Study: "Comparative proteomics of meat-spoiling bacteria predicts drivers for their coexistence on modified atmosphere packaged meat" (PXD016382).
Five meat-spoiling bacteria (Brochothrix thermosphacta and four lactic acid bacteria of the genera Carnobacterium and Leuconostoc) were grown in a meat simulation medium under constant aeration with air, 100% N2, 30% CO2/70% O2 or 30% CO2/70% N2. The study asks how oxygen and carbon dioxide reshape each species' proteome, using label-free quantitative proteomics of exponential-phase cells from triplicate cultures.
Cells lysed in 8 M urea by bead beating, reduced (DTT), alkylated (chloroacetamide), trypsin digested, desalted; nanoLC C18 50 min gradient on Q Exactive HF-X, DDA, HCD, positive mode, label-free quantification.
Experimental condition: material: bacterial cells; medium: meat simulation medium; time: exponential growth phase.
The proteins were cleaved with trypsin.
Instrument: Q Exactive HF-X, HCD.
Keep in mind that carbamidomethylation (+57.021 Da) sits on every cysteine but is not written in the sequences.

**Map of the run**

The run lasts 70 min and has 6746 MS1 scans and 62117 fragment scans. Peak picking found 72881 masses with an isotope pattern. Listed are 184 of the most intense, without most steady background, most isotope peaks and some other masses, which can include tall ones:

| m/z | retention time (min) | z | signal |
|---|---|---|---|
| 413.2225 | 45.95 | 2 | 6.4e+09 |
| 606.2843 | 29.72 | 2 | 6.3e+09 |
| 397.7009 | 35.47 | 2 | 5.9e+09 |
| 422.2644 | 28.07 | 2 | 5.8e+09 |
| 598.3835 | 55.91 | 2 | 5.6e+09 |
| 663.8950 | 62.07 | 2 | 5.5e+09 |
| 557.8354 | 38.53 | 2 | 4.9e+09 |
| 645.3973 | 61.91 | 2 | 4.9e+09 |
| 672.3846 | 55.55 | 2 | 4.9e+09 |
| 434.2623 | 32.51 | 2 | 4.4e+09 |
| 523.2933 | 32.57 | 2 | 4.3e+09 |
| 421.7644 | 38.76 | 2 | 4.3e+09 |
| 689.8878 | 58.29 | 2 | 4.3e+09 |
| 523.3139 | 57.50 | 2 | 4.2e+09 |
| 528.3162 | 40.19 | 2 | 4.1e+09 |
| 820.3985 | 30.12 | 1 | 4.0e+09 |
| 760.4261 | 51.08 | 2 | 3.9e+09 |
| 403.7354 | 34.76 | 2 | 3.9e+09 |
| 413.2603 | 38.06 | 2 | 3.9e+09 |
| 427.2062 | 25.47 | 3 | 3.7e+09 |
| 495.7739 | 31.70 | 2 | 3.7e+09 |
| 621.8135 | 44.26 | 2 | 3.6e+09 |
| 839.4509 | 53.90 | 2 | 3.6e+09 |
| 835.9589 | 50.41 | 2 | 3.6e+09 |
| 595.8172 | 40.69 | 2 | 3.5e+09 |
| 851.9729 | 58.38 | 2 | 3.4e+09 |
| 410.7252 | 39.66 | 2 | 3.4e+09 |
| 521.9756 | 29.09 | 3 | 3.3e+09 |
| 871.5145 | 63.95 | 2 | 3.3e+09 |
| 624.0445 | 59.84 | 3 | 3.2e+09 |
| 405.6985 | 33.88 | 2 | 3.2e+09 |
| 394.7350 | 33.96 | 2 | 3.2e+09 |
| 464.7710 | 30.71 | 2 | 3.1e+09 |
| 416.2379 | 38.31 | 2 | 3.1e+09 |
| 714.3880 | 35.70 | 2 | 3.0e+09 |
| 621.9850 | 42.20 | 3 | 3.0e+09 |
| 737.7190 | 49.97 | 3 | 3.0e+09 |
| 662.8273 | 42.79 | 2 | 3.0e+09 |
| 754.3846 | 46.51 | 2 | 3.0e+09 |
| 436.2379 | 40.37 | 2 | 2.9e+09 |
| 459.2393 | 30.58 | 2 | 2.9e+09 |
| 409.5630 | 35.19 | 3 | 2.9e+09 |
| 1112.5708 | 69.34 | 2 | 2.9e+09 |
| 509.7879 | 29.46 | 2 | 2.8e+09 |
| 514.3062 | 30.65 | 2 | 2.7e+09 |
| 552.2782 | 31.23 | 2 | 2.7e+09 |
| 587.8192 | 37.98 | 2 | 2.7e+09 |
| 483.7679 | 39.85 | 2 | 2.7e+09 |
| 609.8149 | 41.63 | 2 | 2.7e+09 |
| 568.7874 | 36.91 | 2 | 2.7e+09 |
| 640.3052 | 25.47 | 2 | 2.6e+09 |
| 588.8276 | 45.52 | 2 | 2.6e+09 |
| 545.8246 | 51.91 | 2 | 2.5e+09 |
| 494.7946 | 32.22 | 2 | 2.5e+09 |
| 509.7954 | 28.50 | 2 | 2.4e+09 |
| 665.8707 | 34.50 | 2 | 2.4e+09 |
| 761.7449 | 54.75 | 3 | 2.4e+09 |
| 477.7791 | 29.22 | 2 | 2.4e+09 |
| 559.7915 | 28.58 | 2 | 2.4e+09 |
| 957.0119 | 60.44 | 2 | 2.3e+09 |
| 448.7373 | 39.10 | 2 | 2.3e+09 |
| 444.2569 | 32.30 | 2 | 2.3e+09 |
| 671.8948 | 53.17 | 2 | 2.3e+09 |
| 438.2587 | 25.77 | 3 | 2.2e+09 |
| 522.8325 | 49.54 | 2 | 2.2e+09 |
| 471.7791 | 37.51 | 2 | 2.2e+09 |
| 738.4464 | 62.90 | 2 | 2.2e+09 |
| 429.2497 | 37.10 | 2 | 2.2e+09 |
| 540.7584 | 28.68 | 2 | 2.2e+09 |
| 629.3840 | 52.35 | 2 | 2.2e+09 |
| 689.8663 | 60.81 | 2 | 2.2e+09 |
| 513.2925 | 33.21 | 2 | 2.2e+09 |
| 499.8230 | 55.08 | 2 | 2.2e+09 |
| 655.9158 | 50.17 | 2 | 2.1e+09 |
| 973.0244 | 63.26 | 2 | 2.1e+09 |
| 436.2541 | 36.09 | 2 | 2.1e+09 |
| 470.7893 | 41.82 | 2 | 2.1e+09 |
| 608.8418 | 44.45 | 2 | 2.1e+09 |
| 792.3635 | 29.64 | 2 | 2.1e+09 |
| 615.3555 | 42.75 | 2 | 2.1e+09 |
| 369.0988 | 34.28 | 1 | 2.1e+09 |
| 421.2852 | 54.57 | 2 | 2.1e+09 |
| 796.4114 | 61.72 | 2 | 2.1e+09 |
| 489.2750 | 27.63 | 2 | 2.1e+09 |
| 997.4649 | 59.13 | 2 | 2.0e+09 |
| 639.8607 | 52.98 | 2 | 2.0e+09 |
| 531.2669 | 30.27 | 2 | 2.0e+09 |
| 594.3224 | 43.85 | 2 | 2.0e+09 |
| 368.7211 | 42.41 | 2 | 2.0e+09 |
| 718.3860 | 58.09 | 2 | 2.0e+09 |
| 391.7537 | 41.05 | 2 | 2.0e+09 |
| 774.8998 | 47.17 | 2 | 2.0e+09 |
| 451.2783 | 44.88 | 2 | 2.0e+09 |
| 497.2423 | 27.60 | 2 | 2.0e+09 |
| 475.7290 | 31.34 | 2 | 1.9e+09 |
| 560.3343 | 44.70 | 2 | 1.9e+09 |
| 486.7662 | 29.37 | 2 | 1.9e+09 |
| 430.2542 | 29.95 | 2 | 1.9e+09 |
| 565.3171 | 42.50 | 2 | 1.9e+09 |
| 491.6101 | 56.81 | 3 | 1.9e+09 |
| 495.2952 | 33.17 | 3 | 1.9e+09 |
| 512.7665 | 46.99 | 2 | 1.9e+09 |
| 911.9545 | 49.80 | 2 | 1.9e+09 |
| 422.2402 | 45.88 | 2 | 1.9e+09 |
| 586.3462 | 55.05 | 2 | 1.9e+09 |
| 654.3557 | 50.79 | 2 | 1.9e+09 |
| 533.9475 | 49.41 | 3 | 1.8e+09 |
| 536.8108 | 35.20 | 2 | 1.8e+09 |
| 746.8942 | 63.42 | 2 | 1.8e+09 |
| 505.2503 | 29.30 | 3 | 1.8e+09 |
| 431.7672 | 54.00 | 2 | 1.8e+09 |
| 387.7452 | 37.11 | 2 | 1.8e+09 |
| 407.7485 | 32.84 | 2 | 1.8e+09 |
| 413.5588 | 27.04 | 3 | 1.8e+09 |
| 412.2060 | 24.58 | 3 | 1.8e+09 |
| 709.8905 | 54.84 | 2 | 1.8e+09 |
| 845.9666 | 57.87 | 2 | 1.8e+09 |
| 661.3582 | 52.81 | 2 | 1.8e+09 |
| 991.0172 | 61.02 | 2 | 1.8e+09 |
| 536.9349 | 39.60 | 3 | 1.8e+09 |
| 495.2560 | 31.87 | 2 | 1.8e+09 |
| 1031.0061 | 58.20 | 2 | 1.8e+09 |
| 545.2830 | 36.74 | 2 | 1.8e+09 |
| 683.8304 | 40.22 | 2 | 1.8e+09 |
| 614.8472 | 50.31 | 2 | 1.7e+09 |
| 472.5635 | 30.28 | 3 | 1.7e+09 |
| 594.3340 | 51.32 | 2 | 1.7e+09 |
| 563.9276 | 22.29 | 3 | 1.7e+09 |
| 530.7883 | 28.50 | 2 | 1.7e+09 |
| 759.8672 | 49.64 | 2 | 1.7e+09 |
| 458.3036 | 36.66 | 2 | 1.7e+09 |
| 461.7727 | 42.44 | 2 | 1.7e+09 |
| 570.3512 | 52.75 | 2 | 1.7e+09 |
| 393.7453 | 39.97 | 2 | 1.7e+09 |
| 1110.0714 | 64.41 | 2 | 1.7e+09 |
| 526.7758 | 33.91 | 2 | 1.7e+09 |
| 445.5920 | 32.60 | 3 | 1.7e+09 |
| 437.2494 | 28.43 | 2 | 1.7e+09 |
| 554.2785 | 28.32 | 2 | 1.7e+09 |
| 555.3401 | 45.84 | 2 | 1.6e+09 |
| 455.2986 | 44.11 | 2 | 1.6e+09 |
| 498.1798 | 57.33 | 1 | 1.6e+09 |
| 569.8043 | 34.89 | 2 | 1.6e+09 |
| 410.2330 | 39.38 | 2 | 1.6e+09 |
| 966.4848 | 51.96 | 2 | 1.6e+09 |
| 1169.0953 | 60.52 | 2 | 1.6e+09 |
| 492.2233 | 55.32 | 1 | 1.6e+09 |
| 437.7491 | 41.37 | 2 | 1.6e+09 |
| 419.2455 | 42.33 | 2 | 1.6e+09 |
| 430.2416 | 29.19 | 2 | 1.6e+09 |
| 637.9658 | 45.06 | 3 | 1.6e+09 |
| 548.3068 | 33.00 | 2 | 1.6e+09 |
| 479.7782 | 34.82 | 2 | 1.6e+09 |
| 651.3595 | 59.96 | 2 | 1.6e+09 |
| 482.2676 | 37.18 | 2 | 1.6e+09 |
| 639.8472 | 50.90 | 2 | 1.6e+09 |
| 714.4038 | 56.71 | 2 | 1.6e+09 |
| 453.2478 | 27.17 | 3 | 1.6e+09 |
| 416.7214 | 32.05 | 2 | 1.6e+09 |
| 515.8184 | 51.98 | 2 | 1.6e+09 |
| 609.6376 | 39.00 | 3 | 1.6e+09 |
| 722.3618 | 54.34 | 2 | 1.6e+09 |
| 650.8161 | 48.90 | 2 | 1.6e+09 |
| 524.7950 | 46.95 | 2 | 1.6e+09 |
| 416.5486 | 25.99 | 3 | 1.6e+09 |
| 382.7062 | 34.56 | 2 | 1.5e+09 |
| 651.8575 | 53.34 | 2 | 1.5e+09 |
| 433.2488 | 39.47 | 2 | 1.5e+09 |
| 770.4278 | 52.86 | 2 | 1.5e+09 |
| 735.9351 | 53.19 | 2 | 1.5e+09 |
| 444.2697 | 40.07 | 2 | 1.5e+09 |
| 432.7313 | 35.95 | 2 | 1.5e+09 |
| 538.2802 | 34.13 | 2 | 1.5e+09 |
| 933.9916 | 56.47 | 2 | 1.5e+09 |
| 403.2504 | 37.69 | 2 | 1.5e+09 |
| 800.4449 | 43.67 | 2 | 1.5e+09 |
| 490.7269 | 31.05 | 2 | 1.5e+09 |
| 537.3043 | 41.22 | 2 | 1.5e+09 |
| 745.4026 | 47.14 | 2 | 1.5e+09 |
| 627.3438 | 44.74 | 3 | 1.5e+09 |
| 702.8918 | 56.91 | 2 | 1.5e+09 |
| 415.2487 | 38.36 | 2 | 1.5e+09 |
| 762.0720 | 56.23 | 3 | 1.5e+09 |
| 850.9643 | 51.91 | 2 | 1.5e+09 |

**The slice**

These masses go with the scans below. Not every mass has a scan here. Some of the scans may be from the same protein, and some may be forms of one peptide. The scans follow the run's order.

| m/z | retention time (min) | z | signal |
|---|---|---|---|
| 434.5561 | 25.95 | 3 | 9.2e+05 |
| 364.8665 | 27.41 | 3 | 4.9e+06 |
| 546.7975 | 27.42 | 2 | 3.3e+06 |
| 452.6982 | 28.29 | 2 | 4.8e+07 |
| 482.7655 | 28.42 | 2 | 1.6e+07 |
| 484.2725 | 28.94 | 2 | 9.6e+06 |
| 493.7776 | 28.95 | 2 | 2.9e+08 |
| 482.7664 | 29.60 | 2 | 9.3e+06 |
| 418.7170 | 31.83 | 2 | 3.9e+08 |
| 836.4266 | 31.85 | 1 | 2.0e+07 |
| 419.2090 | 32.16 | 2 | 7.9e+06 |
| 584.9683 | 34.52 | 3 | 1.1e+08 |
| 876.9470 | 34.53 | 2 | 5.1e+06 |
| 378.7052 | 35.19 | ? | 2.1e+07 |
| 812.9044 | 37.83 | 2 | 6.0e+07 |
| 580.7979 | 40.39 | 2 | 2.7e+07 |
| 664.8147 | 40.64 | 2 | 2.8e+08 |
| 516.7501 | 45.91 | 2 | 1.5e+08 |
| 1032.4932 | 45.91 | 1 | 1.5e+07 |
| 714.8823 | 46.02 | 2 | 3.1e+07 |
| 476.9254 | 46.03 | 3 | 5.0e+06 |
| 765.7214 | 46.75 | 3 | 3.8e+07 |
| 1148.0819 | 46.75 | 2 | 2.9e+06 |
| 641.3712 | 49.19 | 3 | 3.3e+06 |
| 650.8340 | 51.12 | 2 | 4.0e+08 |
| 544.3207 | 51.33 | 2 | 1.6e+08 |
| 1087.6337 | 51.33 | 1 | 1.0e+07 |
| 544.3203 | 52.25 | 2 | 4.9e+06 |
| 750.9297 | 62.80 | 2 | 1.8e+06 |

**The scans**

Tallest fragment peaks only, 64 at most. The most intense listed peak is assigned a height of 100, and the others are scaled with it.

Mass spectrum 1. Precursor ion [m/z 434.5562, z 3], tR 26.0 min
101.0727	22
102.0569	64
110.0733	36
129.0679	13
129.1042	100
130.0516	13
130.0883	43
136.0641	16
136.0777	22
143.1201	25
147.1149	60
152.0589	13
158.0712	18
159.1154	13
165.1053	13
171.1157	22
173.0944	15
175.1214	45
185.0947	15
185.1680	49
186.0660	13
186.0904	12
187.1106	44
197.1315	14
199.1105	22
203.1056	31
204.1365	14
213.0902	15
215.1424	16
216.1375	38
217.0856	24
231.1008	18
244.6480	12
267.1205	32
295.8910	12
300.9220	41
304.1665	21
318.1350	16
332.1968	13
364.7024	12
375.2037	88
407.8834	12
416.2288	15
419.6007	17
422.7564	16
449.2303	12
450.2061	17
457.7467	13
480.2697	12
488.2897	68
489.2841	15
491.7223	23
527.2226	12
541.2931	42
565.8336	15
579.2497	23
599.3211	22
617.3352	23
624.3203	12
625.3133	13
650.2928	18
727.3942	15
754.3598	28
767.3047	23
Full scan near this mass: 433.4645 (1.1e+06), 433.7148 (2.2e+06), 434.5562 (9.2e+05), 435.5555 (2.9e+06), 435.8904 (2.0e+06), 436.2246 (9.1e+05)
First choice: no peptide assigned

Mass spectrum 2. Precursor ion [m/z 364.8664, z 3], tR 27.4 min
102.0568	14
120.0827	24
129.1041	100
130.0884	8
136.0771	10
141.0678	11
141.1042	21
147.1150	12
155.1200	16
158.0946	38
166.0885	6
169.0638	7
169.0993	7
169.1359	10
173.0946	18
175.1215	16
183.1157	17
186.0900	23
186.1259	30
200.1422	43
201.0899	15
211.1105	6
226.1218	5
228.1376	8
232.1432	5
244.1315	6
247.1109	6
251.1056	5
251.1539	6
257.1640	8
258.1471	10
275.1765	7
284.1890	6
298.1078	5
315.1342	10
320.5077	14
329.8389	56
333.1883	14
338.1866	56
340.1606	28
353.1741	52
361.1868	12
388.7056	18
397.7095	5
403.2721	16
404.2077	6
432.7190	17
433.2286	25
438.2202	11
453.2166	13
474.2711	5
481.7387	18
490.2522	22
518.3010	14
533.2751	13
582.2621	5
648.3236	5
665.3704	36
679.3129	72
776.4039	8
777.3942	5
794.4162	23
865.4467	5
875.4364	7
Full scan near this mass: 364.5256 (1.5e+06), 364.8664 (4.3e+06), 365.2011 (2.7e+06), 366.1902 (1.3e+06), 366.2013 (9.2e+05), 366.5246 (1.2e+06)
First choice: INAEFDKQK, 0.99
From: Foldase protein PrsA (prsA, A0A2R7ZZU4)
Identified fragments: y1+ at 147.12 | y2+ at 275.18 | y3+ at 403.27 | y4+ at 518.30 | y5+ at 665.37 | y5++ at 333.19 | y6+ at 794.42 | y6++ at 397.71 | y7+ at 865.45 | y7++ at 433.23 | y8++ at 490.25 | b2+ at 228.14 | y1-H2O+ at 129.10 | y1-NH3+ at 130.09 | y2-H2O+ at 257.16 | y2-NH3+ at 258.15 | y6-H2O+ at 776.40 | y6-NH3+ at 777.39 | y6-H2O++ at 388.71 | y8-NH3++ at 481.74 | b2-NH3+ at 211.11 | a2+ at 200.14 | int. NAE at 315.13 | immonium E at 102.06 | immonium F at 120.08

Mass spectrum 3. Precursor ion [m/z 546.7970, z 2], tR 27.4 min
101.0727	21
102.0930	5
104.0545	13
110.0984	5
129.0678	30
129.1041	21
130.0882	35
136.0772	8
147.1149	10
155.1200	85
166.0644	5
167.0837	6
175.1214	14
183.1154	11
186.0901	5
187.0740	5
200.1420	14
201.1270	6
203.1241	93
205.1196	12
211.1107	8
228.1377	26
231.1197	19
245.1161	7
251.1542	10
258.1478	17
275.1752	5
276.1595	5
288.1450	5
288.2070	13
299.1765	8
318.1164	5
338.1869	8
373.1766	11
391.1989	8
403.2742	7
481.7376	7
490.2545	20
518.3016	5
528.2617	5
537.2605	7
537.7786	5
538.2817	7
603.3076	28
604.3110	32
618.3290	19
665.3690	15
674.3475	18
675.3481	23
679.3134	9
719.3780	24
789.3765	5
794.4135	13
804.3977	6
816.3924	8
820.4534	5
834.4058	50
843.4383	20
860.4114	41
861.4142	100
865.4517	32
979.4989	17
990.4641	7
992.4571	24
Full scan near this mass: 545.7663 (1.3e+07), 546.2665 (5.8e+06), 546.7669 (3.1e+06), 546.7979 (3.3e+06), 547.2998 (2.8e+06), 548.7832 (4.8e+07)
Same neutral mass as scan 2, in a different charge state and at about the same time. The peaks in common include that scan's y1+, y2+, y3+, y4+, y5+, y6+, y7+ and y8++.
First choice: INAEFDKQK, 0.99
From: Foldase protein PrsA (prsA, A0A2R7ZZU4)
Identified fragments: y1+ at 147.11 | y2+ at 275.18 | y3+ at 403.27 | y4+ at 518.30 | y5+ at 665.37 | y6+ at 794.41 | y7+ at 865.45 | y8+ at 979.50 | y8++ at 490.25 | b2+ at 228.14 | b3+ at 299.18 | y1-H2O+ at 129.10 | y1-NH3+ at 130.09 | y2-NH3+ at 258.15 | y8-NH3++ at 481.74 | b2-NH3+ at 211.11 | a2+ at 200.14 | p-NH3++ at 538.28 | immonium Q at 101.07

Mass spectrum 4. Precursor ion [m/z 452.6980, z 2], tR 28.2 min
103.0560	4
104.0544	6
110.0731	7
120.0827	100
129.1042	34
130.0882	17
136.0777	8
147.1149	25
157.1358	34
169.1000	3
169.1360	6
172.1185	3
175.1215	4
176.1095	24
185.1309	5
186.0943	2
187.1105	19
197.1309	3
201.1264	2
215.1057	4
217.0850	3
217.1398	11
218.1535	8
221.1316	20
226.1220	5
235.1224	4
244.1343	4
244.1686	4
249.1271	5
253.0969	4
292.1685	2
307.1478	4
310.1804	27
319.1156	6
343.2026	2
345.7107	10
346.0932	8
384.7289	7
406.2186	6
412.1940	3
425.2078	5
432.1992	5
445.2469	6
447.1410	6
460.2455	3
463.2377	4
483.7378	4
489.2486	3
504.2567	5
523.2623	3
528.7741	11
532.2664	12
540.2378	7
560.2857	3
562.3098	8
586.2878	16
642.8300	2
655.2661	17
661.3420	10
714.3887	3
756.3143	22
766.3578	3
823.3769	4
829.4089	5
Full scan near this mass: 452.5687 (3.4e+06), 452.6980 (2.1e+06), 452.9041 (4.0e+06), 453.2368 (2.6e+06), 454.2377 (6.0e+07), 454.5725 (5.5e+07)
First choice: FTDDDYK isolated at M+1, 0.99
From: Foldase protein PrsA (prsA, A0A2R7ZZU4)
Identified fragments: y1+ at 147.11 | y2+ at 310.18 | y3+ at 425.21 | y4+ at 540.24 | y5+ at 655.27 | y6+ at 756.31 | b2+ at 249.13 | y1-H2O+ at 129.10 | y1-NH3+ at 130.09 | y2-H2O+ at 292.17 | a2+ at 221.13 | int. TD at 217.09 | int. DDD at 346.09 | int. TDDD at 447.14 | immonium F at 120.08 | immonium Y at 136.08

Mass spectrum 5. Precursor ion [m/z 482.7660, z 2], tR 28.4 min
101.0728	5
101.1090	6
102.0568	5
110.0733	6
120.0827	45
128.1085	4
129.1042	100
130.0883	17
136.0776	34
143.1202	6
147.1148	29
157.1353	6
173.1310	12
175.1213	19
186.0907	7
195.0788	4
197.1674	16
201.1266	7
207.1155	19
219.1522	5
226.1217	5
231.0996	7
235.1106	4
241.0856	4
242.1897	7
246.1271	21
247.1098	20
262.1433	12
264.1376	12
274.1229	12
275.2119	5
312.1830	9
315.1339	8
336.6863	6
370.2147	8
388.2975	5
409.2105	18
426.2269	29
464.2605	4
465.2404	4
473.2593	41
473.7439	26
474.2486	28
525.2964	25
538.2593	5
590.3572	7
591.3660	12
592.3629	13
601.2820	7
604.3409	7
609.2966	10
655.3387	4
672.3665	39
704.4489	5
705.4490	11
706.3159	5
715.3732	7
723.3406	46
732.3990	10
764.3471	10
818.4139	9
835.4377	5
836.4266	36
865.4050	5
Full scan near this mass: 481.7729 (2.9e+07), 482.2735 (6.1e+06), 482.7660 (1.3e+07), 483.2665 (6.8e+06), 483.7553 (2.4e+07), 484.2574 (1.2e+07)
First choice: KINAEFDK, 0.99
From: Foldase protein PrsA (prsA, A0A2R7ZZU4)
Identified fragments: y1+ at 147.11 | y2+ at 262.14 | y3+ at 409.21 | y4+ at 538.26 | y5+ at 609.30 | y6+ at 723.34 | y7+ at 836.43 | b2+ at 242.19 | b7+ at 818.41 | y1-H2O+ at 129.10 | y1-NH3+ at 130.09 | y6-NH3+ at 706.32 | a1+ at 101.11 | p-NH3++ at 474.25 | int. NAE at 315.13 | immonium E at 102.06 | immonium F at 120.08

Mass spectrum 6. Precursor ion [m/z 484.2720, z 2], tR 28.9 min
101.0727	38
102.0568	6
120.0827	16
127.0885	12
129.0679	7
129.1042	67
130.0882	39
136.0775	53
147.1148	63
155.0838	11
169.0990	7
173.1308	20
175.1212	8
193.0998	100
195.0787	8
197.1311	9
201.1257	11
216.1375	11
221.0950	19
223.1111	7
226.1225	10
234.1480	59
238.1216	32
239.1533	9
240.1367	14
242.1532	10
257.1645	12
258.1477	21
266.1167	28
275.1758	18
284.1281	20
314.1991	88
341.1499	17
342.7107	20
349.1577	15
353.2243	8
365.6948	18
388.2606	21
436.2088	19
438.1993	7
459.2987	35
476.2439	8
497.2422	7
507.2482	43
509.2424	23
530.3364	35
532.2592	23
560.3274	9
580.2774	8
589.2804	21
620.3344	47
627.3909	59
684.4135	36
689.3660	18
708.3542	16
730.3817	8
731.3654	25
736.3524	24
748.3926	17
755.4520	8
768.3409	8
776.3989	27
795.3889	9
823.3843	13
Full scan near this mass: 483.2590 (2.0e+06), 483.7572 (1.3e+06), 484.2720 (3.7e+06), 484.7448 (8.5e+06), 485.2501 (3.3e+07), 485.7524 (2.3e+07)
First choice: (pyro)-ETAGPAALQK, 0.75
From: Foldase protein PrsA (prsA, A0A2R7ZZU4), if the peptide is right
Identified fragments: y1+ at 147.11 | y2+ at 275.18 | y3+ at 388.26 | y4+ at 459.30 | y5+ at 530.34 | y6+ at 627.39 | y6++ at 314.20 | y7+ at 684.41 | y7++ at 342.71 | y8+ at 755.45 | b3+ at 284.13 | b4+ at 341.15 | b5+ at 438.20 | b6+ at 509.24 | b7+ at 580.28 | y1-H2O+ at 129.10 | y1-NH3+ at 130.09 | y2-H2O+ at 257.16 | y2-NH3+ at 258.15 | b2-H2O+ at 195.08 | b3-H2O+ at 266.12 | int. AGP at 226.12 | int. PAA at 240.14 | int. PAAL at 353.22 | immonium Q at 101.07 | immonium E at 102.06

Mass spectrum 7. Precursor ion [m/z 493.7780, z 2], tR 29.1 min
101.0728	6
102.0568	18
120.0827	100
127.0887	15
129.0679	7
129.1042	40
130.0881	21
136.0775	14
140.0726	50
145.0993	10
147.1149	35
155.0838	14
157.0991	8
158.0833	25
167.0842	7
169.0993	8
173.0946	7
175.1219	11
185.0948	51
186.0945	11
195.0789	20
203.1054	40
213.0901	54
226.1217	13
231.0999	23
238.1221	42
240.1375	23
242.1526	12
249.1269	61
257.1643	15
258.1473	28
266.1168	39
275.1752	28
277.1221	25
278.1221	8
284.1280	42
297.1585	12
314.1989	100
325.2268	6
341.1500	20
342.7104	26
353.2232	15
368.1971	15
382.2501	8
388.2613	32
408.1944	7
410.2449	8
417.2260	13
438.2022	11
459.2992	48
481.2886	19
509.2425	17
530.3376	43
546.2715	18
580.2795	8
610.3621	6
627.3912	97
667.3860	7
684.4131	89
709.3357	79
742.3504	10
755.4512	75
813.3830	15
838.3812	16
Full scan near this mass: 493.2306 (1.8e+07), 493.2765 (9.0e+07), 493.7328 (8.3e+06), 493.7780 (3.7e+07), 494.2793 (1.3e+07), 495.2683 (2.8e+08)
First choice: ETAGPAALQK isolated at M+1, 0.99
From: Foldase protein PrsA (prsA, A0A2R7ZZU4)
Identified fragments: y1+ at 147.11 | y2+ at 275.18 | y3+ at 388.26 | y4+ at 459.30 | y5+ at 530.34 | y6+ at 627.39 | y6++ at 314.20 | y7+ at 684.41 | y7++ at 342.71 | y8+ at 755.45 | b2+ at 231.10 | y1-H2O+ at 129.10 | y1-NH3+ at 130.09 | y2-H2O+ at 257.16 | y2-NH3+ at 258.15 | y6-NH3+ at 610.36 | y7-NH3+ at 667.39 | b2-H2O+ at 213.09 | b3-H2O+ at 284.13 | b4-H2O+ at 341.15 | b5-H2O+ at 438.20 | b6-H2O+ at 509.24 | b7-H2O+ at 580.28 | a1+ at 102.06 | a2+ at 203.11 | int. GP-CO at 127.09 | int. AG at 129.07 | int. TA-CO at 145.10 | int. GP at 155.08 | int. PA at 169.10 | int. TA at 173.09 | int. AGP at 226.12 | int. PAA at 240.14 | int. LQ at 242.15 | int. AGPA at 297.16 | int. PAAL at 353.22 | immonium Q at 101.07

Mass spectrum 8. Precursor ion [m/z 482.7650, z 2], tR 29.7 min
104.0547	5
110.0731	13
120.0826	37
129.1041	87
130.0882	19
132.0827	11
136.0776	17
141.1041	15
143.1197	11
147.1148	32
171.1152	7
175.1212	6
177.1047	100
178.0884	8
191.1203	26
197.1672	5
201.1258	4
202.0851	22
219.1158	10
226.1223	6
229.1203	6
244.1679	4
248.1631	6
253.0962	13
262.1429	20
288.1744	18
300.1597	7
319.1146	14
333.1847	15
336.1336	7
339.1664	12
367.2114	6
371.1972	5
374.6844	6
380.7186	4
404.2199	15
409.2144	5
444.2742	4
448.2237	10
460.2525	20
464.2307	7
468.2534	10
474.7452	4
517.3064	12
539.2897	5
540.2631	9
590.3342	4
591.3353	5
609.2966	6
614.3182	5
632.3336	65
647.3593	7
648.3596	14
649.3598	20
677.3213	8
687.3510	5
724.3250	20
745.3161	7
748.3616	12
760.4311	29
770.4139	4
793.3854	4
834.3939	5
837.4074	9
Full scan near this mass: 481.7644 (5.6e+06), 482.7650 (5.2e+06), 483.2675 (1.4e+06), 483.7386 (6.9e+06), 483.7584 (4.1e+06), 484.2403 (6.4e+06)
The same precursor as scan 5. Shared peaks include that scan's y1+, y2+, y3+ and y5+.
First choice: KINAEFDK, 0.90
From: Foldase protein PrsA (prsA, A0A2R7ZZU4)
Identified fragments: y1+ at 147.11 | y2+ at 262.14 | y3+ at 409.21 | y5+ at 609.30 | y1-NH3+ at 130.09 | b5-NH3+ at 539.29 | immonium F at 120.08

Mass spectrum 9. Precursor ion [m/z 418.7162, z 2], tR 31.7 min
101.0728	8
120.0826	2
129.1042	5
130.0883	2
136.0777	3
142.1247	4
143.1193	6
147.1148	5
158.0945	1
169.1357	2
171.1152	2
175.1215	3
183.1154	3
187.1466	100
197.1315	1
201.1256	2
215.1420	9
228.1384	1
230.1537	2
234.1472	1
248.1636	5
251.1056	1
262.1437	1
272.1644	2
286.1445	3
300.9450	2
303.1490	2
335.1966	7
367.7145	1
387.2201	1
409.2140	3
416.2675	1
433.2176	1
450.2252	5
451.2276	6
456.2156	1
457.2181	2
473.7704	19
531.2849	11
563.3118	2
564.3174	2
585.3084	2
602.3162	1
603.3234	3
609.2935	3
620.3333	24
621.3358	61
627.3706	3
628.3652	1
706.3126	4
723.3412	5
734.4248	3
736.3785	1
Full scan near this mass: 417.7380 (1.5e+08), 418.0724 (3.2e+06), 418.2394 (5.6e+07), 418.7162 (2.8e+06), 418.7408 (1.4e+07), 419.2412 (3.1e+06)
Relative to scan 8, this peptide measures about 128.10 Da lighter. Recurring here: that scan's y1+, y2+, y3+ and y5+.
First choice: INAEFDK, 0.90
From: Foldase protein PrsA (prsA, A0A2R7ZZU4)
Identified fragments: y1+ at 147.11 | y2+ at 262.14 | y3+ at 409.21 | y5+ at 609.29 | y6+ at 723.34 | b2+ at 228.14 | y1-H2O+ at 129.10 | y1-NH3+ at 130.09 | y6-NH3+ at 706.31 | immonium F at 120.08
Probably mixed in: TIGIDSTK/2 at m/z 417.74, with b2+ at 215.14 | y2+ at 248.16 | b3+ at 272.16 | y3+ at 335.20 | y4+ at 450.23 | y5+ at 563.31 | y6+ at 620.33

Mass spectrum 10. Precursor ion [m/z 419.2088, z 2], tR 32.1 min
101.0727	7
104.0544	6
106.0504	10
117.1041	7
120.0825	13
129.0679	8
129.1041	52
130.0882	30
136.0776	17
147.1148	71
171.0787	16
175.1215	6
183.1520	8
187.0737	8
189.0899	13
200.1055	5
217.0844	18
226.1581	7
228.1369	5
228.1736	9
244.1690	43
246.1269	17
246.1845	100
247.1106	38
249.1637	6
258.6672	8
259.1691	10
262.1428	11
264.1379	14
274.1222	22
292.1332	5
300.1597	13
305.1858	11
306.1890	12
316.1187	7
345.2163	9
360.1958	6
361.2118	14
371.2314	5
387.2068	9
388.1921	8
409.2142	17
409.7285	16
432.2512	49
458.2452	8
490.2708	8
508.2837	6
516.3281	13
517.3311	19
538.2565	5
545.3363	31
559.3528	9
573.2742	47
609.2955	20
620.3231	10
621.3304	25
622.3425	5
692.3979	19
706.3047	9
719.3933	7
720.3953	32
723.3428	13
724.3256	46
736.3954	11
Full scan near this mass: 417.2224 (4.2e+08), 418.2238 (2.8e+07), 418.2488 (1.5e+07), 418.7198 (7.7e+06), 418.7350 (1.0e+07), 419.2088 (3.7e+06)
Relative to scan 9, the neutral mass is about 0.99 Da heavier. Shared peaks include scan 9's y1+, y2+, y3+ and y5+. Shifted by that mass: that scan's y6+ to 724.33.
First choice: IN(deam)AEFDK, 0.99
From: Foldase protein PrsA (prsA, A0A2R7ZZU4)
Identified fragments: y1+ at 147.11 | y2+ at 262.14 | y3+ at 409.21 | y4+ at 538.26 | y5+ at 609.30 | y6+ at 724.33 | b3+ at 300.16 | y1-H2O+ at 129.10 | y1-NH3+ at 130.09 | int. N(deam)AE at 316.12 | immonium F at 120.08

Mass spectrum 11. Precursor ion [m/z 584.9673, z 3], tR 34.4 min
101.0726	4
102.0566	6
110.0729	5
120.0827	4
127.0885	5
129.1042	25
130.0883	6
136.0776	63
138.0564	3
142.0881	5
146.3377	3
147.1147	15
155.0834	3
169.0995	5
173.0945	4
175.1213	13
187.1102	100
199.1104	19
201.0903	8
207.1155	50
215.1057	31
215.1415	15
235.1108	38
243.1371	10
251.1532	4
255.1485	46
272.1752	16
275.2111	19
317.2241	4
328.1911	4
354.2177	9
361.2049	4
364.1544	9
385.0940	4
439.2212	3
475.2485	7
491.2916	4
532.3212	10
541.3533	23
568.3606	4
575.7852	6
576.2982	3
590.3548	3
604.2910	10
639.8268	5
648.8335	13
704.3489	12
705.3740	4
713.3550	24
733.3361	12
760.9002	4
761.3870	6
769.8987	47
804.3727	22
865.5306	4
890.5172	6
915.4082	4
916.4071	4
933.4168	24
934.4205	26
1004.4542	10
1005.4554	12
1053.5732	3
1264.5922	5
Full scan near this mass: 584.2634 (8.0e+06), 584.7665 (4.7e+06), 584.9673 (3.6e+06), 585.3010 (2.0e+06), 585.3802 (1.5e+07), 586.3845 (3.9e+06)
First choice: DVLEENYGKDVTDKK, 0.99
From: Foldase protein PrsA (prsA, A0A2R7ZZU4)
Identified fragments: y1+ at 147.11 | y2+ at 275.21 | y4+ at 491.29 | y5+ at 590.35 | y9+ at 1053.57 | y11++ at 648.83 | y12++ at 713.36 | y13++ at 769.90 | b2+ at 215.11 | b3+ at 328.19 | y1-H2O+ at 129.10 | y1-NH3+ at 130.09 | y11-H2O++ at 639.83 | y12-H2O++ at 704.35 | y13-H2O++ at 760.90 | y13-NH3++ at 761.39 | b4-H2O+ at 439.22 | a2+ at 187.11 | int. LE-CO at 215.14 | int. LE at 243.14 | immonium E at 102.06 | immonium Y at 136.08
Probably mixed in: YAEAEENWR/2 at m/z 584.26, with y1+ at 175.12 | b2+ at 235.11 | y2+ at 361.20 | b3+ at 364.15 | y3+ at 475.25 | y4+ at 604.29 | y5+ at 733.34 | y6+ at 804.37 | y7+ at 933.42 | y8+ at 1004.45

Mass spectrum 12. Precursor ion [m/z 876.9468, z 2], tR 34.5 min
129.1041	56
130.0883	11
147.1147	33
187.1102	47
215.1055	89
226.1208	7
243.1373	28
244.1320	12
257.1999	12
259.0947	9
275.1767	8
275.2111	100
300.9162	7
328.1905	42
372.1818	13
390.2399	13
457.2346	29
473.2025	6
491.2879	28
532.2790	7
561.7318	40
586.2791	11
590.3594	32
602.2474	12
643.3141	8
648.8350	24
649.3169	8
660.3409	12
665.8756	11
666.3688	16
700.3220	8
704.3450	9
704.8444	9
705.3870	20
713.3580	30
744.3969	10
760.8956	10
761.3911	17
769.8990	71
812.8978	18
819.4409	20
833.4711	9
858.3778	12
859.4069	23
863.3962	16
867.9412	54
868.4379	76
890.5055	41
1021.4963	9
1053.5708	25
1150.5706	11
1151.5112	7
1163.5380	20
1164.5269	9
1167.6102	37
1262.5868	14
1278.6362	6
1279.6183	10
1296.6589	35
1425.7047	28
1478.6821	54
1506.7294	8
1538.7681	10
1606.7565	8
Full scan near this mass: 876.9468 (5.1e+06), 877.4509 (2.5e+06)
The same neutral mass as scan 11, in a different charge state and at about the same time. Shared peaks include that scan's y1+, y2+, y4+, y5+, y9+, y11++, y12++ and y13++.
First choice: DVLEENYGKDVTDKK, 0.99
From: Foldase protein PrsA (prsA, A0A2R7ZZU4)
Identified fragments: y1+ at 147.11 | y2+ at 275.21 | y3+ at 390.24 | y4+ at 491.29 | y5+ at 590.36 | y6+ at 705.39 | y8+ at 890.51 | y9+ at 1053.57 | y10+ at 1167.61 | y11+ at 1296.66 | y11++ at 648.84 | y12+ at 1425.70 | y12++ at 713.36 | y13++ at 769.90 | b2+ at 215.11 | b3+ at 328.19 | b4+ at 457.23 | b5+ at 586.28 | b6+ at 700.32 | b7+ at 863.40 | b10+ at 1163.54 | b13+ at 1478.68 | y1-H2O+ at 129.10 | y1-NH3+ at 130.09 | y2-H2O+ at 257.20 | y12-H2O++ at 704.35 | y12-NH3++ at 704.84 | y13-H2O++ at 760.90 | y13-NH3++ at 761.39 | a2+ at 187.11 | p-H2O++ at 867.94 | p-NH3++ at 868.44 | int. LE at 243.14 | int. KD at 244.13 | int. EE at 259.09 | int. LEE at 372.18

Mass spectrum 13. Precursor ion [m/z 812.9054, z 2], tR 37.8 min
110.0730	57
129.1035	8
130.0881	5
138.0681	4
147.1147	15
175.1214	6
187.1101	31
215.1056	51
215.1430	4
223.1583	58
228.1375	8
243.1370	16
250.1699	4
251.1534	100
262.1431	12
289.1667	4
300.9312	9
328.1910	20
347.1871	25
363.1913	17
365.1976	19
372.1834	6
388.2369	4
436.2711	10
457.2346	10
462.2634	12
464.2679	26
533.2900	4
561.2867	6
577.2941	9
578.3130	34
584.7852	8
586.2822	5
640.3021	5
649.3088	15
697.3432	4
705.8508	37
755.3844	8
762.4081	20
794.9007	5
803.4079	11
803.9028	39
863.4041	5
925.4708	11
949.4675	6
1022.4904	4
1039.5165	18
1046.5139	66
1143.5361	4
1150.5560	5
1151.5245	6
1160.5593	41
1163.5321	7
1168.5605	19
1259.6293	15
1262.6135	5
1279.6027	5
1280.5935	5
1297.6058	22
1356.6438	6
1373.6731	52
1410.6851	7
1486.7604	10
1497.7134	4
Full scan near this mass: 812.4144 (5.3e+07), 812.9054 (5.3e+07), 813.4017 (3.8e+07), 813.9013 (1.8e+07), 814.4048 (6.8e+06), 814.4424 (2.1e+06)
Relative to scan 12, this peptide measures about 128.08 Da lighter. The peaks in common include that scan's b2+, b3+, b4+, b5+, b10+ and y1+. Shifted by that mass: that scan's y6+ to 577.29 (y5+ here), y8+ to 762.41 (y7+ here), y9+ to 925.47 (y8+ here), y10+ to 1039.52 (y9+ here), y11+ to 1168.56 (y10+ here).
First choice: DVLEENYGKDVTDK, 0.90
From: Foldase protein PrsA (prsA, A0A2R7ZZU4)
Identified fragments: y1+ at 147.11 | y2+ at 262.14 | y3+ at 363.19 | y4+ at 462.26 | y5+ at 577.29 | y7+ at 762.41 | y8+ at 925.47 | y9+ at 1039.52 | y10+ at 1168.56 | y10++ at 584.79 | y11+ at 1297.61 | y11++ at 649.31 | y12+ at 1410.69 | y12++ at 705.85 | y13++ at 755.38 | b2+ at 215.11 | b3+ at 328.19 | b4+ at 457.23 | b5+ at 586.28 | b10+ at 1163.53 | b11+ at 1262.61 | y1-H2O+ at 129.10 | y1-NH3+ at 130.09 | y9-NH3+ at 1022.49 | y10-H2O+ at 1150.56 | y10-NH3+ at 1151.52 | y11-H2O+ at 1279.60 | y11-NH3+ at 1280.59 | y11-H2O++ at 640.30 | y12-NH3++ at 697.34 | a2+ at 187.11 | p-H2O++ at 803.90 | int. LEE at 372.18
Probably mixed in: HLNVNPSNSSWVNR/2 at m/z 812.41, with y1+ at 175.12 | b2+ at 251.15 | y2+ at 289.17 | b3+ at 365.20 | y3+ at 388.24 | b4+ at 464.27 | b5+ at 578.31 | y9+ at 1046.51 | y10+ at 1160.56 | y11+ at 1259.63 | y12+ at 1373.67 | y13+ at 1486.76

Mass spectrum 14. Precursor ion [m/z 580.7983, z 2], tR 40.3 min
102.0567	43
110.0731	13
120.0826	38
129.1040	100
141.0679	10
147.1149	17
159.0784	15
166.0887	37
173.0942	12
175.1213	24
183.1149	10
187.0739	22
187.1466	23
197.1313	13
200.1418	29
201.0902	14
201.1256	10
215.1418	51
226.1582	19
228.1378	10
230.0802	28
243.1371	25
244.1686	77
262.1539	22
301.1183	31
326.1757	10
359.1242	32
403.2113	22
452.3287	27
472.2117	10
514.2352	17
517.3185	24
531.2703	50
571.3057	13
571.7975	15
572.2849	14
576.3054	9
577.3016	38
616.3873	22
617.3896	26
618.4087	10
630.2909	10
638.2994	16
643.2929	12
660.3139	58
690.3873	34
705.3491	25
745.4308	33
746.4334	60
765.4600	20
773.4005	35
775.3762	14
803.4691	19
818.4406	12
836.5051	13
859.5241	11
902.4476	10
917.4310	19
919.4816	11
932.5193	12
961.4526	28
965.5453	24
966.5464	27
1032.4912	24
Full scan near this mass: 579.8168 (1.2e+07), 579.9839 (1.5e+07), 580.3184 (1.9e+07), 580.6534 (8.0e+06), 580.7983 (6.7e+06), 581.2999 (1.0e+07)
First choice: KAWEDWTPK, 0.99
From: Foldase protein PrsA (prsA, A0A2R7ZZU4)
Identified fragments: y1+ at 147.11 | y2+ at 244.17 | y6+ at 775.38 | y7+ at 961.45 | y8+ at 1032.49 | b2+ at 200.14 | b5+ at 630.29 | b7+ at 917.43 | y1-H2O+ at 129.10 | b2-NH3+ at 183.11 | p-H2O++ at 571.80 | p-NH3++ at 572.28 | immonium E at 102.06
Probably mixed in: KPILPSEAELEQNNR/3 at m/z 579.98, with y1+ at 175.12 | b2+ at 226.16 | y3+ at 403.21 | b4+ at 452.33 | y4+ at 531.27 | y5+ at 660.31 | b7+ at 765.46 | y6+ at 773.40 | y7+ at 902.45 | b9+ at 965.55

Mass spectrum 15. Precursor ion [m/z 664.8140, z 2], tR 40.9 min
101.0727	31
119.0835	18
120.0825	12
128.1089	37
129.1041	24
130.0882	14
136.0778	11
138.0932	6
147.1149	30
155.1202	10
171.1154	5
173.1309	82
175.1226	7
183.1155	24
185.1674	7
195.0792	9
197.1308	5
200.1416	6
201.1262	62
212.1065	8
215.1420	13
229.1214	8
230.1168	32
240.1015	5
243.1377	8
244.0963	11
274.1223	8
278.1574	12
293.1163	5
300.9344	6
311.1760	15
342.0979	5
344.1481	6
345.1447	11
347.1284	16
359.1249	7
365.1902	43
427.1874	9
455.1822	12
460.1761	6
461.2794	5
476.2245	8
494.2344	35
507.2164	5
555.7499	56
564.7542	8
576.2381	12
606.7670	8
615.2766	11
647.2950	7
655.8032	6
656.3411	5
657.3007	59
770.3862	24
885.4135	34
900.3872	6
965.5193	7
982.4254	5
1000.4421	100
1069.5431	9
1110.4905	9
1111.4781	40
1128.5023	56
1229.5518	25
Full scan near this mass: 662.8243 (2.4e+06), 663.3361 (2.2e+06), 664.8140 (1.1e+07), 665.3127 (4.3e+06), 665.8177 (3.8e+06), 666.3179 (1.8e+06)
First choice: VTQDDLYESMK, 0.99
From: Foldase protein PrsA (prsA, A0A2R7ZZU4)
Identified fragments: y1+ at 147.11 | y2+ at 278.16 | y3+ at 365.19 | y4+ at 494.23 | y5+ at 657.30 | y6+ at 770.39 | y7+ at 885.41 | y8+ at 1000.44 | y9+ at 1128.50 | y9++ at 564.75 | y10+ at 1229.55 | y10++ at 615.28 | b2+ at 201.13 | y1-H2O+ at 129.10 | y1-NH3+ at 130.09 | y4-H2O+ at 476.22 | y8-H2O+ at 982.43 | y9-H2O+ at 1110.49 | y9-NH3+ at 1111.48 | y9-H2O++ at 555.75 | y10-NH3++ at 606.77 | b2-H2O+ at 183.12 | b3-H2O+ at 311.18 | b4-NH3+ at 427.19 | a2+ at 173.13 | p-H2O++ at 655.80 | int. TQ-H2O at 212.11 | int. DL at 229.12 | int. TQ at 230.12 | int. QD at 244.10 | int. YE at 293.12 | int. DDL at 344.15 | int. TQD at 345.14 | int. QDD at 359.12 | int. TQDD at 460.18 | int. DDLY at 507.22 | immonium Q at 101.07 | immonium Y at 136.08

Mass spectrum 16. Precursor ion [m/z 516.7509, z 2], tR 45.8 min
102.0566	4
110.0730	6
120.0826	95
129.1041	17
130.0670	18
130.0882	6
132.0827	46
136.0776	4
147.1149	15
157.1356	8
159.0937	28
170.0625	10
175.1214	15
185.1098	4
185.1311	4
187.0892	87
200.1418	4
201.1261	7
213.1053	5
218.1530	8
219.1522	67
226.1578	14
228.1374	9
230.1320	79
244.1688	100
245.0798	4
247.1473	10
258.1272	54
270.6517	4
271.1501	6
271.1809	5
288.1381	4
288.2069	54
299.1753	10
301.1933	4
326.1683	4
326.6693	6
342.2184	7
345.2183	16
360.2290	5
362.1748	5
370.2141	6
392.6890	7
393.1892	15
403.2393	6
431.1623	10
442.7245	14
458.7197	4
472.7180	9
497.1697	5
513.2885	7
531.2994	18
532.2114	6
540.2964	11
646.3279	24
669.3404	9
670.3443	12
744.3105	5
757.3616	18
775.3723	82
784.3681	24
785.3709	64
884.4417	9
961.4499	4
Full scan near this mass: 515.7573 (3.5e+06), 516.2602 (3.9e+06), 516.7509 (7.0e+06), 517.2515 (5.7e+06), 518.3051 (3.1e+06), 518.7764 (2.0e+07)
Compared with scan 14, this peptide measures about 128.09 Da lighter. The peaks in common include that scan's y1+, y2+, y6+ and y7+.
First choice: AWEDWTPK, 0.99
From: Foldase protein PrsA (prsA, A0A2R7ZZU4)
Identified fragments: y1+ at 147.11 | y2+ at 244.17 | y3+ at 345.22 | y4+ at 531.30 | y5+ at 646.33 | y6+ at 775.37 | y7+ at 961.45 | b2+ at 258.13 | y1-H2O+ at 129.10 | y1-NH3+ at 130.09 | y2-H2O+ at 226.16 | y4-H2O+ at 513.29 | y6-H2O+ at 757.36 | y7-NH3++ at 472.72 | a2+ at 230.13 | int. WED at 431.16 | int. EDWT at 532.21 | immonium E at 102.06 | immonium W at 159.09

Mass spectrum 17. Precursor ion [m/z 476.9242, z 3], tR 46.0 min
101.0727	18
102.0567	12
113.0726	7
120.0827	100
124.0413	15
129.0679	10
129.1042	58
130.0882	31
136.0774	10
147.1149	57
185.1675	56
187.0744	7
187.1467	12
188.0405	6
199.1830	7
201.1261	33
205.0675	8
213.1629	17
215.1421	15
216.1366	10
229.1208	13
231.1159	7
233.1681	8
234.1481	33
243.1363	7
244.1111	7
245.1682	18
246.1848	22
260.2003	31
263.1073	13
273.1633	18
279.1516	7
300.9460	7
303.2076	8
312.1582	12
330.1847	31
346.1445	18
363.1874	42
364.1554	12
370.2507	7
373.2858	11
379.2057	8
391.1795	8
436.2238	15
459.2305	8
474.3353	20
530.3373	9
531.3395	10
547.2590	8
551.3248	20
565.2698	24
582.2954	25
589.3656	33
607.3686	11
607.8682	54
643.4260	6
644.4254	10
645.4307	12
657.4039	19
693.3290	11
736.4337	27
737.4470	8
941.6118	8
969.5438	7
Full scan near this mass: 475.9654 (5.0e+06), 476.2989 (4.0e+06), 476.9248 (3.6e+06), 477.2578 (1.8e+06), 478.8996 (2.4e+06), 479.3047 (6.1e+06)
First choice: KSYGEQFDTLLK, 0.99
From: Foldase protein PrsA (prsA, A0A2R7ZZU4)
Identified fragments: y1+ at 147.11 | y2+ at 260.20 | y3+ at 373.29 | y3++ at 187.15 | y4+ at 474.34 | y5+ at 589.37 | y6+ at 736.43 | b2+ at 216.14 | b3+ at 379.21 | b4+ at 436.22 | b5+ at 565.27 | b6+ at 693.33 | y1-H2O+ at 129.10 | y1-NH3+ at 130.09 | b5-H2O+ at 547.26 | int. FDT-H2O at 346.14 | int. FDT at 364.16 | immonium Q at 101.07 | immonium E at 102.06 | immonium F at 120.08 | immonium Y at 136.08

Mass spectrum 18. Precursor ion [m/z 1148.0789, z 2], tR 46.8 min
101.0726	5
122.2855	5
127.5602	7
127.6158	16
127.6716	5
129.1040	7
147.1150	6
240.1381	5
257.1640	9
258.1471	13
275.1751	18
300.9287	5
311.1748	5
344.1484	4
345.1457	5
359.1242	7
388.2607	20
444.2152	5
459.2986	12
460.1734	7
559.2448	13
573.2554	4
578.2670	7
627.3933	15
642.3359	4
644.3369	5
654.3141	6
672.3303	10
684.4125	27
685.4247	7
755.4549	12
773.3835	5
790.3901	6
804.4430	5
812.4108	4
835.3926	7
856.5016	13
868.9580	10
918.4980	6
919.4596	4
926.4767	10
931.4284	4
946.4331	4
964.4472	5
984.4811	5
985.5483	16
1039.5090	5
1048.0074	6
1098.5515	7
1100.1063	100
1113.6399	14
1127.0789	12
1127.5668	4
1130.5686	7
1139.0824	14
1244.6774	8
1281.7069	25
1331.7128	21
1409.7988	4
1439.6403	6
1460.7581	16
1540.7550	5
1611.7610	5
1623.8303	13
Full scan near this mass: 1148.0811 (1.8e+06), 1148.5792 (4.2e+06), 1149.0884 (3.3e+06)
Compared with scan 15, this peptide measures about 966.53 Da heavier. The peaks in common include scan 15's y1+. Shifted by that mass, divided by the ion's charge: scan 15's y2+ to 1244.68 (y12+ here), y3+ to 1331.71 (y13+ here), y4+ to 1460.76 (y14+ here), y5+ to 1623.83 (y15+ here), y9++ to 1048.01 (y19++ here).
First choice: VTQDDLYESMKETAGPAALQK, 0.99
From: Foldase protein PrsA (prsA, A0A2R7ZZU4)
Identified fragments: y1+ at 147.12 | y2+ at 275.18 | y3+ at 388.26 | y4+ at 459.30 | y6+ at 627.39 | y7+ at 684.41 | y8+ at 755.45 | y9+ at 856.50 | y10+ at 985.55 | y11+ at 1113.64 | y12+ at 1244.68 | y13+ at 1331.71 | y14+ at 1460.76 | y15+ at 1623.83 | y15++ at 812.41 | y16++ at 868.96 | y17++ at 926.48 | y19++ at 1048.01 | y20++ at 1098.55 | b4+ at 444.22 | b5+ at 559.24 | b6+ at 672.33 | b7+ at 835.39 | b8+ at 964.45 | b12+ at 1439.64 | b14+ at 1611.76 | y1-H2O+ at 129.10 | y2-H2O+ at 257.16 | y2-NH3+ at 258.15 | y19-NH3++ at 1039.51 | b3-H2O+ at 311.17 | b6-H2O+ at 654.31 | b8-H2O+ at 946.43 | a6+ at 644.34 | p-H2O++ at 1139.08 | int. PAA at 240.14 | int. DDL at 344.15 | int. TQD at 345.15 | int. QDD at 359.12 | int. TQDD at 460.17 | immonium Q at 101.07

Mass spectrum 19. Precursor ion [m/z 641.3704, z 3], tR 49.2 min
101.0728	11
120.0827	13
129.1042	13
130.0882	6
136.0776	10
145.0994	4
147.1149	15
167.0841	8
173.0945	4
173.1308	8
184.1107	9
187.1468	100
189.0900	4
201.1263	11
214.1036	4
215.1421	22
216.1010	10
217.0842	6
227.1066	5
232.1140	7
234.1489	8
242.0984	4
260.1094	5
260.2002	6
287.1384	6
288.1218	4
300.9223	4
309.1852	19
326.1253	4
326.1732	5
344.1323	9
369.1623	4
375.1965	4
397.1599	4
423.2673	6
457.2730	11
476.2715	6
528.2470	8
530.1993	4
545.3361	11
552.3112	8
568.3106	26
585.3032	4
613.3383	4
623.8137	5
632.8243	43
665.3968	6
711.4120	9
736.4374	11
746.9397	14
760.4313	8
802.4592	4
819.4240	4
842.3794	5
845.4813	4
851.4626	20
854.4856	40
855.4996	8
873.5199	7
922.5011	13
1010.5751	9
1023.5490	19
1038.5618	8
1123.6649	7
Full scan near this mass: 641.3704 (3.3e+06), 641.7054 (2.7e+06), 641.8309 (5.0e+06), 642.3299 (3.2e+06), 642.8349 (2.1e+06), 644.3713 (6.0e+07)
First choice: TISQAAQVLHLSQPTLSK, 0.99
From: LysR family transcriptional regulator (MX635_10235, A0AAW8RCZ8)
Identified fragments: y1+ at 147.11 | y2+ at 234.15 | y5+ at 545.34 | y7+ at 760.43 | y8+ at 873.52 | y9+ at 1010.58 | y10+ at 1123.66 | y14++ at 746.94 | y16++ at 854.49 | b2+ at 215.14 | y1-H2O+ at 129.10 | y1-NH3+ at 130.09 | y8-H2O+ at 855.50 | y15-NH3++ at 802.46 | y16-H2O++ at 845.48 | a2+ at 187.15 | int. SQA at 287.14 | immonium Q at 101.07

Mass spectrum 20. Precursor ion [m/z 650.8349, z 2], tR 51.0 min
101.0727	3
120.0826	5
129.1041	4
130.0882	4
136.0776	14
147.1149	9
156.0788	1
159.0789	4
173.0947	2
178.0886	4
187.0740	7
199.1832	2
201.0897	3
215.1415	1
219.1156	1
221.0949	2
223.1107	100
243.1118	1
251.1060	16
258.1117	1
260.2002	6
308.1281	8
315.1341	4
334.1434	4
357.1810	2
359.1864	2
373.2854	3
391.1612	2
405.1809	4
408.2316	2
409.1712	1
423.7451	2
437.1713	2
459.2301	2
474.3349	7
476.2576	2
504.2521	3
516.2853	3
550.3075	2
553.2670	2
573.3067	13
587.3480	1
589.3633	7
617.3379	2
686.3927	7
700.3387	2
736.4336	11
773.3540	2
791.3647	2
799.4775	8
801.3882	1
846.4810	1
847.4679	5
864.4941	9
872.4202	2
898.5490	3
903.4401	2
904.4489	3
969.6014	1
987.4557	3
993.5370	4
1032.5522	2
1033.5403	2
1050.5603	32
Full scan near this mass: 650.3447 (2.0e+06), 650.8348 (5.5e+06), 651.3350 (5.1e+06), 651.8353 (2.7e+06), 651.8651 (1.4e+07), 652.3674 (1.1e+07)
Against scan 17, this peptide measures about 128.10 Da lighter. Recurring here: that scan's y1+, y2+, y3+, y4+, y5+ and y6+. Shifted by that mass: scan 17's b3+ to 251.11 (b2+ here), b4+ to 308.13 (b3+ here), b5+ to 437.17 (b4+ here).
First choice: SYGEQFDTLLK, 0.99
From: Foldase protein PrsA (prsA, A0A2R7ZZU4)
Identified fragments: y1+ at 147.11 | y2+ at 260.20 | y3+ at 373.29 | y4+ at 474.33 | y5+ at 589.36 | y6+ at 736.43 | y7+ at 864.49 | y8+ at 993.54 | y9+ at 1050.56 | b2+ at 251.11 | b3+ at 308.13 | b4+ at 437.17 | y1-H2O+ at 129.10 | y1-NH3+ at 130.09 | y7-H2O+ at 846.48 | y7-NH3+ at 847.47 | y7-H2O++ at 423.75 | y9-H2O+ at 1032.55 | y9-NH3+ at 1033.54 | a2+ at 223.11 | int. GE-CO at 159.08 | int. GE at 187.07 | int. TL at 215.14 | int. YG at 221.09 | int. EQ at 258.11 | int. GEQ at 315.13 | int. EQF at 405.18 | immonium Q at 101.07 | immonium F at 120.08 | immonium Y at 136.08

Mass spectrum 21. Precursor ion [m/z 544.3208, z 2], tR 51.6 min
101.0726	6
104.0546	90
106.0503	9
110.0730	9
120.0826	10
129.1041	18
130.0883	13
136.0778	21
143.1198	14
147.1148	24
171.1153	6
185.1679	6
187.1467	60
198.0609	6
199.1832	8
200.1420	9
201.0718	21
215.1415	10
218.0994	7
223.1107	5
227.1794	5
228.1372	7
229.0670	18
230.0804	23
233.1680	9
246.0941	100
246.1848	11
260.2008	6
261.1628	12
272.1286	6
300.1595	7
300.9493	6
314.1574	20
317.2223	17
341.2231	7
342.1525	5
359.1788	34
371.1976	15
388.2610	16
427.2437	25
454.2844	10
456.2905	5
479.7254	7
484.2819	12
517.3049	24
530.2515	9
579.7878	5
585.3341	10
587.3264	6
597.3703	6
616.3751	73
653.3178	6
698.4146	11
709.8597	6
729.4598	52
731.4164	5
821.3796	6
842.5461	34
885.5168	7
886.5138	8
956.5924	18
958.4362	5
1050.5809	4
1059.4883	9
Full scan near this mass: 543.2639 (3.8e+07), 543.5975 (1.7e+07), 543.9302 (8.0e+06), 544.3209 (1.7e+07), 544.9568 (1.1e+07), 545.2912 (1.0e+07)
First choice: MNLLVEAAVK, 0.99
From: Foldase protein PrsA (prsA, A0A2R7ZZU4)
Identified fragments: y1+ at 147.11 | y2+ at 246.18 | y3+ at 317.22 | y4+ at 388.26 | y5+ at 517.30 | y6+ at 616.38 | y7+ at 729.46 | y8+ at 842.55 | y9+ at 956.59 | b2+ at 246.09 | b3+ at 359.18 | y1-H2O+ at 129.10 | y1-NH3+ at 130.09 | b2-NH3+ at 229.07 | b3-NH3+ at 342.15 | a2+ at 218.10 | int. AV-CO at 143.12 | int. AV at 171.12 | int. LL-CO at 199.18 | int. NL-CO at 200.14 | int. LL at 227.18 | int. NL at 228.14 | int. EAA at 272.13 | int. VEA at 300.16 | int. NLL at 341.22 | int. VEAA at 371.20 | immonium M at 104.05

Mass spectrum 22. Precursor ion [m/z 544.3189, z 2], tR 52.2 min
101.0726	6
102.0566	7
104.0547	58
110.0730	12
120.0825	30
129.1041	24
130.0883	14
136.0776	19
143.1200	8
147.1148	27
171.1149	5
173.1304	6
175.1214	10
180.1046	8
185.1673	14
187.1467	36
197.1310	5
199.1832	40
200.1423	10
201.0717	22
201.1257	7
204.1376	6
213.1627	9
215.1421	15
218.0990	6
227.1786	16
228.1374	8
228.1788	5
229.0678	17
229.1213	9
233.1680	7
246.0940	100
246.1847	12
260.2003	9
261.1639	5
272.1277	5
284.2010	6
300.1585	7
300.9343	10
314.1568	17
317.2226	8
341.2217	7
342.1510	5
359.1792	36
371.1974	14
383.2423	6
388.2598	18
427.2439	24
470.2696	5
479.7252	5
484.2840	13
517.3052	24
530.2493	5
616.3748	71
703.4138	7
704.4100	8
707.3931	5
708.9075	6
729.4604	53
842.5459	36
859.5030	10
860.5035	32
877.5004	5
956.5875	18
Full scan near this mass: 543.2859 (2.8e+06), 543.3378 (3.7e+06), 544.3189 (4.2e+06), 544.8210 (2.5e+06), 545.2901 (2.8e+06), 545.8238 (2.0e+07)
Same precursor as scan 21. The peaks in common include that scan's y2+, y3+, y4+, y5+, y6+, y7+, y8+ and y9+.
First choice: MNLLVEAAVK, 0.99
From: Foldase protein PrsA (prsA, A0A2R7ZZU4)
Identified fragments: y1+ at 147.11 | y2+ at 246.18 | y3+ at 317.22 | y4+ at 388.26 | y5+ at 517.31 | y6+ at 616.37 | y7+ at 729.46 | y8+ at 842.55 | y9+ at 956.59 | b2+ at 246.09 | b3+ at 359.18 | y1-H2O+ at 129.10 | y1-NH3+ at 130.09 | b2-NH3+ at 229.07 | b3-NH3+ at 342.15 | a2+ at 218.10 | int. AV-CO at 143.12 | int. AV at 171.11 | int. LV-CO at 185.17 | int. LL-CO at 199.18 | int. NL-CO at 200.14 | int. VE-CO at 201.13 | int. LV at 213.16 | int. LL at 227.18 | int. NL at 228.14 | int. VE at 229.12 | int. EAA at 272.13 | int. VEA at 300.16 | int. NLL at 341.22 | int. VEAA at 371.20 | immonium E at 102.06 | immonium M at 104.05

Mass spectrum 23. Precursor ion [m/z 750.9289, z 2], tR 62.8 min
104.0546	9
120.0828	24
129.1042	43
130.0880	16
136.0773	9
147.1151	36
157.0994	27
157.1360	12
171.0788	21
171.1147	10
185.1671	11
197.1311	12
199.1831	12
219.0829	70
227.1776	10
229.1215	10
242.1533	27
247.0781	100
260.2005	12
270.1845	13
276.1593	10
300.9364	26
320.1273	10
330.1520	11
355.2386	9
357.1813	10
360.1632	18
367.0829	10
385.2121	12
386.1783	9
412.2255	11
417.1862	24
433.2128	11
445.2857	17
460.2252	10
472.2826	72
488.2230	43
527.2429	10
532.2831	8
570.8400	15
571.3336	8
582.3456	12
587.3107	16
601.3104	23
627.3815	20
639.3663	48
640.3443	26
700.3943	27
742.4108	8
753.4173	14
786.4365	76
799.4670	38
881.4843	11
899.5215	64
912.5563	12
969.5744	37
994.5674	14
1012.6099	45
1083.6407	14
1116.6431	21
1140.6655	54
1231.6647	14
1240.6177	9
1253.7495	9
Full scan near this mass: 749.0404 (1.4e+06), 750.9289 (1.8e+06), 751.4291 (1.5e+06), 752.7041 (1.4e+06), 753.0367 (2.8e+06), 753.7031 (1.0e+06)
First choice: GVLDFGLVIDPVEK, 0.99
From: LysR family transcriptional regulator (MX635_10235, A0AAW8RCZ8)
Identified fragments: y1+ at 147.12 | y2+ at 276.16 | y4+ at 472.28 | y5+ at 587.31 | y6+ at 700.39 | y7+ at 799.47 | y8+ at 912.56 | y9+ at 969.57 | y10+ at 1116.64 | y11+ at 1231.66 | b2+ at 157.10 | b3+ at 270.18 | b4+ at 385.21 | b5+ at 532.28 | y1-NH3+ at 130.09 | a2+ at 129.10 | p-NH3++ at 742.41 | int. DFG at 320.13 | int. LDFG at 433.21 | immonium F at 120.08

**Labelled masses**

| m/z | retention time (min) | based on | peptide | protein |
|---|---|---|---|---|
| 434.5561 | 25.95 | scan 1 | unknown | - |
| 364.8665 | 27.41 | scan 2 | INAEFDKQK | prsA |
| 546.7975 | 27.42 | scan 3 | INAEFDKQK | prsA |
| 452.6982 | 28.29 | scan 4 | FTDDDYK isolated at M+1 | prsA |
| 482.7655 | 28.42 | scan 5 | KINAEFDK | prsA |
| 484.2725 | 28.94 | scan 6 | (pyro)-ETAGPAALQK (uncertain) | prsA, if the peptide is right |
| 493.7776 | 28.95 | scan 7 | ETAGPAALQK isolated at M+1 | prsA |
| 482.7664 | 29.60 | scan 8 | KINAEFDK | prsA |
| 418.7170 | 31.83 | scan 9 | INAEFDK | prsA |
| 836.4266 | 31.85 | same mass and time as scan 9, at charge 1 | INAEFDK | prsA |
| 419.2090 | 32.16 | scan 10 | IN(deam)AEFDK | prsA |
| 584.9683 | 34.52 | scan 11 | DVLEENYGKDVTDKK | prsA |
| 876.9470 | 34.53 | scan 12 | DVLEENYGKDVTDKK | prsA |
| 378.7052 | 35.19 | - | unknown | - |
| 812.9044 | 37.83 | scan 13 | DVLEENYGKDVTDK | prsA |
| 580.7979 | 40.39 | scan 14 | KAWEDWTPK | prsA |
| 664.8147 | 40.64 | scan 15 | VTQDDLYESMK | prsA |
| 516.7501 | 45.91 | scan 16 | AWEDWTPK | prsA |
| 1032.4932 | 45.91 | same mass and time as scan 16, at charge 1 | AWEDWTPK | prsA |
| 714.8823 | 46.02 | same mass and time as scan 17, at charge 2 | KSYGEQFDTLLK | prsA |
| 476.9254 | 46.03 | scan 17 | KSYGEQFDTLLK | prsA |
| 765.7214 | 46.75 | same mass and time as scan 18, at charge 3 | VTQDDLYESMKETAGPAALQK | prsA |
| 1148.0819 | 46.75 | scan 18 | VTQDDLYESMKETAGPAALQK | prsA |
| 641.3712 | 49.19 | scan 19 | TISQAAQVLHLSQPTLSK | LysR family transcriptional regulator (A0AAW8RCZ8) |
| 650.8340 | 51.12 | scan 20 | SYGEQFDTLLK | prsA |
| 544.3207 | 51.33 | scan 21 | MNLLVEAAVK | prsA |
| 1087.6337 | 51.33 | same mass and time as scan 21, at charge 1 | MNLLVEAAVK | prsA |
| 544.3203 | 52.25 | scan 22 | MNLLVEAAVK | prsA |
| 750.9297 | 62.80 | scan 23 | GVLDFGLVIDPVEK | LysR family transcriptional regulator (A0AAW8RCZ8) |

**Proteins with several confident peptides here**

- Scans 2, 3, 4, 5, 7, 8, 9, 10, 11, 12, 13, 14, 15, 16, 17, 18, 20, 21 and 22: 14 peptides of Foldase protein PrsA (prsA, A0A2R7ZZU4). These scans cover residues 33-53, 58-93, 108-117 and 122-137 of its 307 residues. Scan 6 may belong here too.
- Scans 19 and 23: 2 peptides of LysR family transcriptional regulator (MX635_10235, A0AAW8RCZ8). These scans cover residues 17-34 and 138-151 of its 288 residues.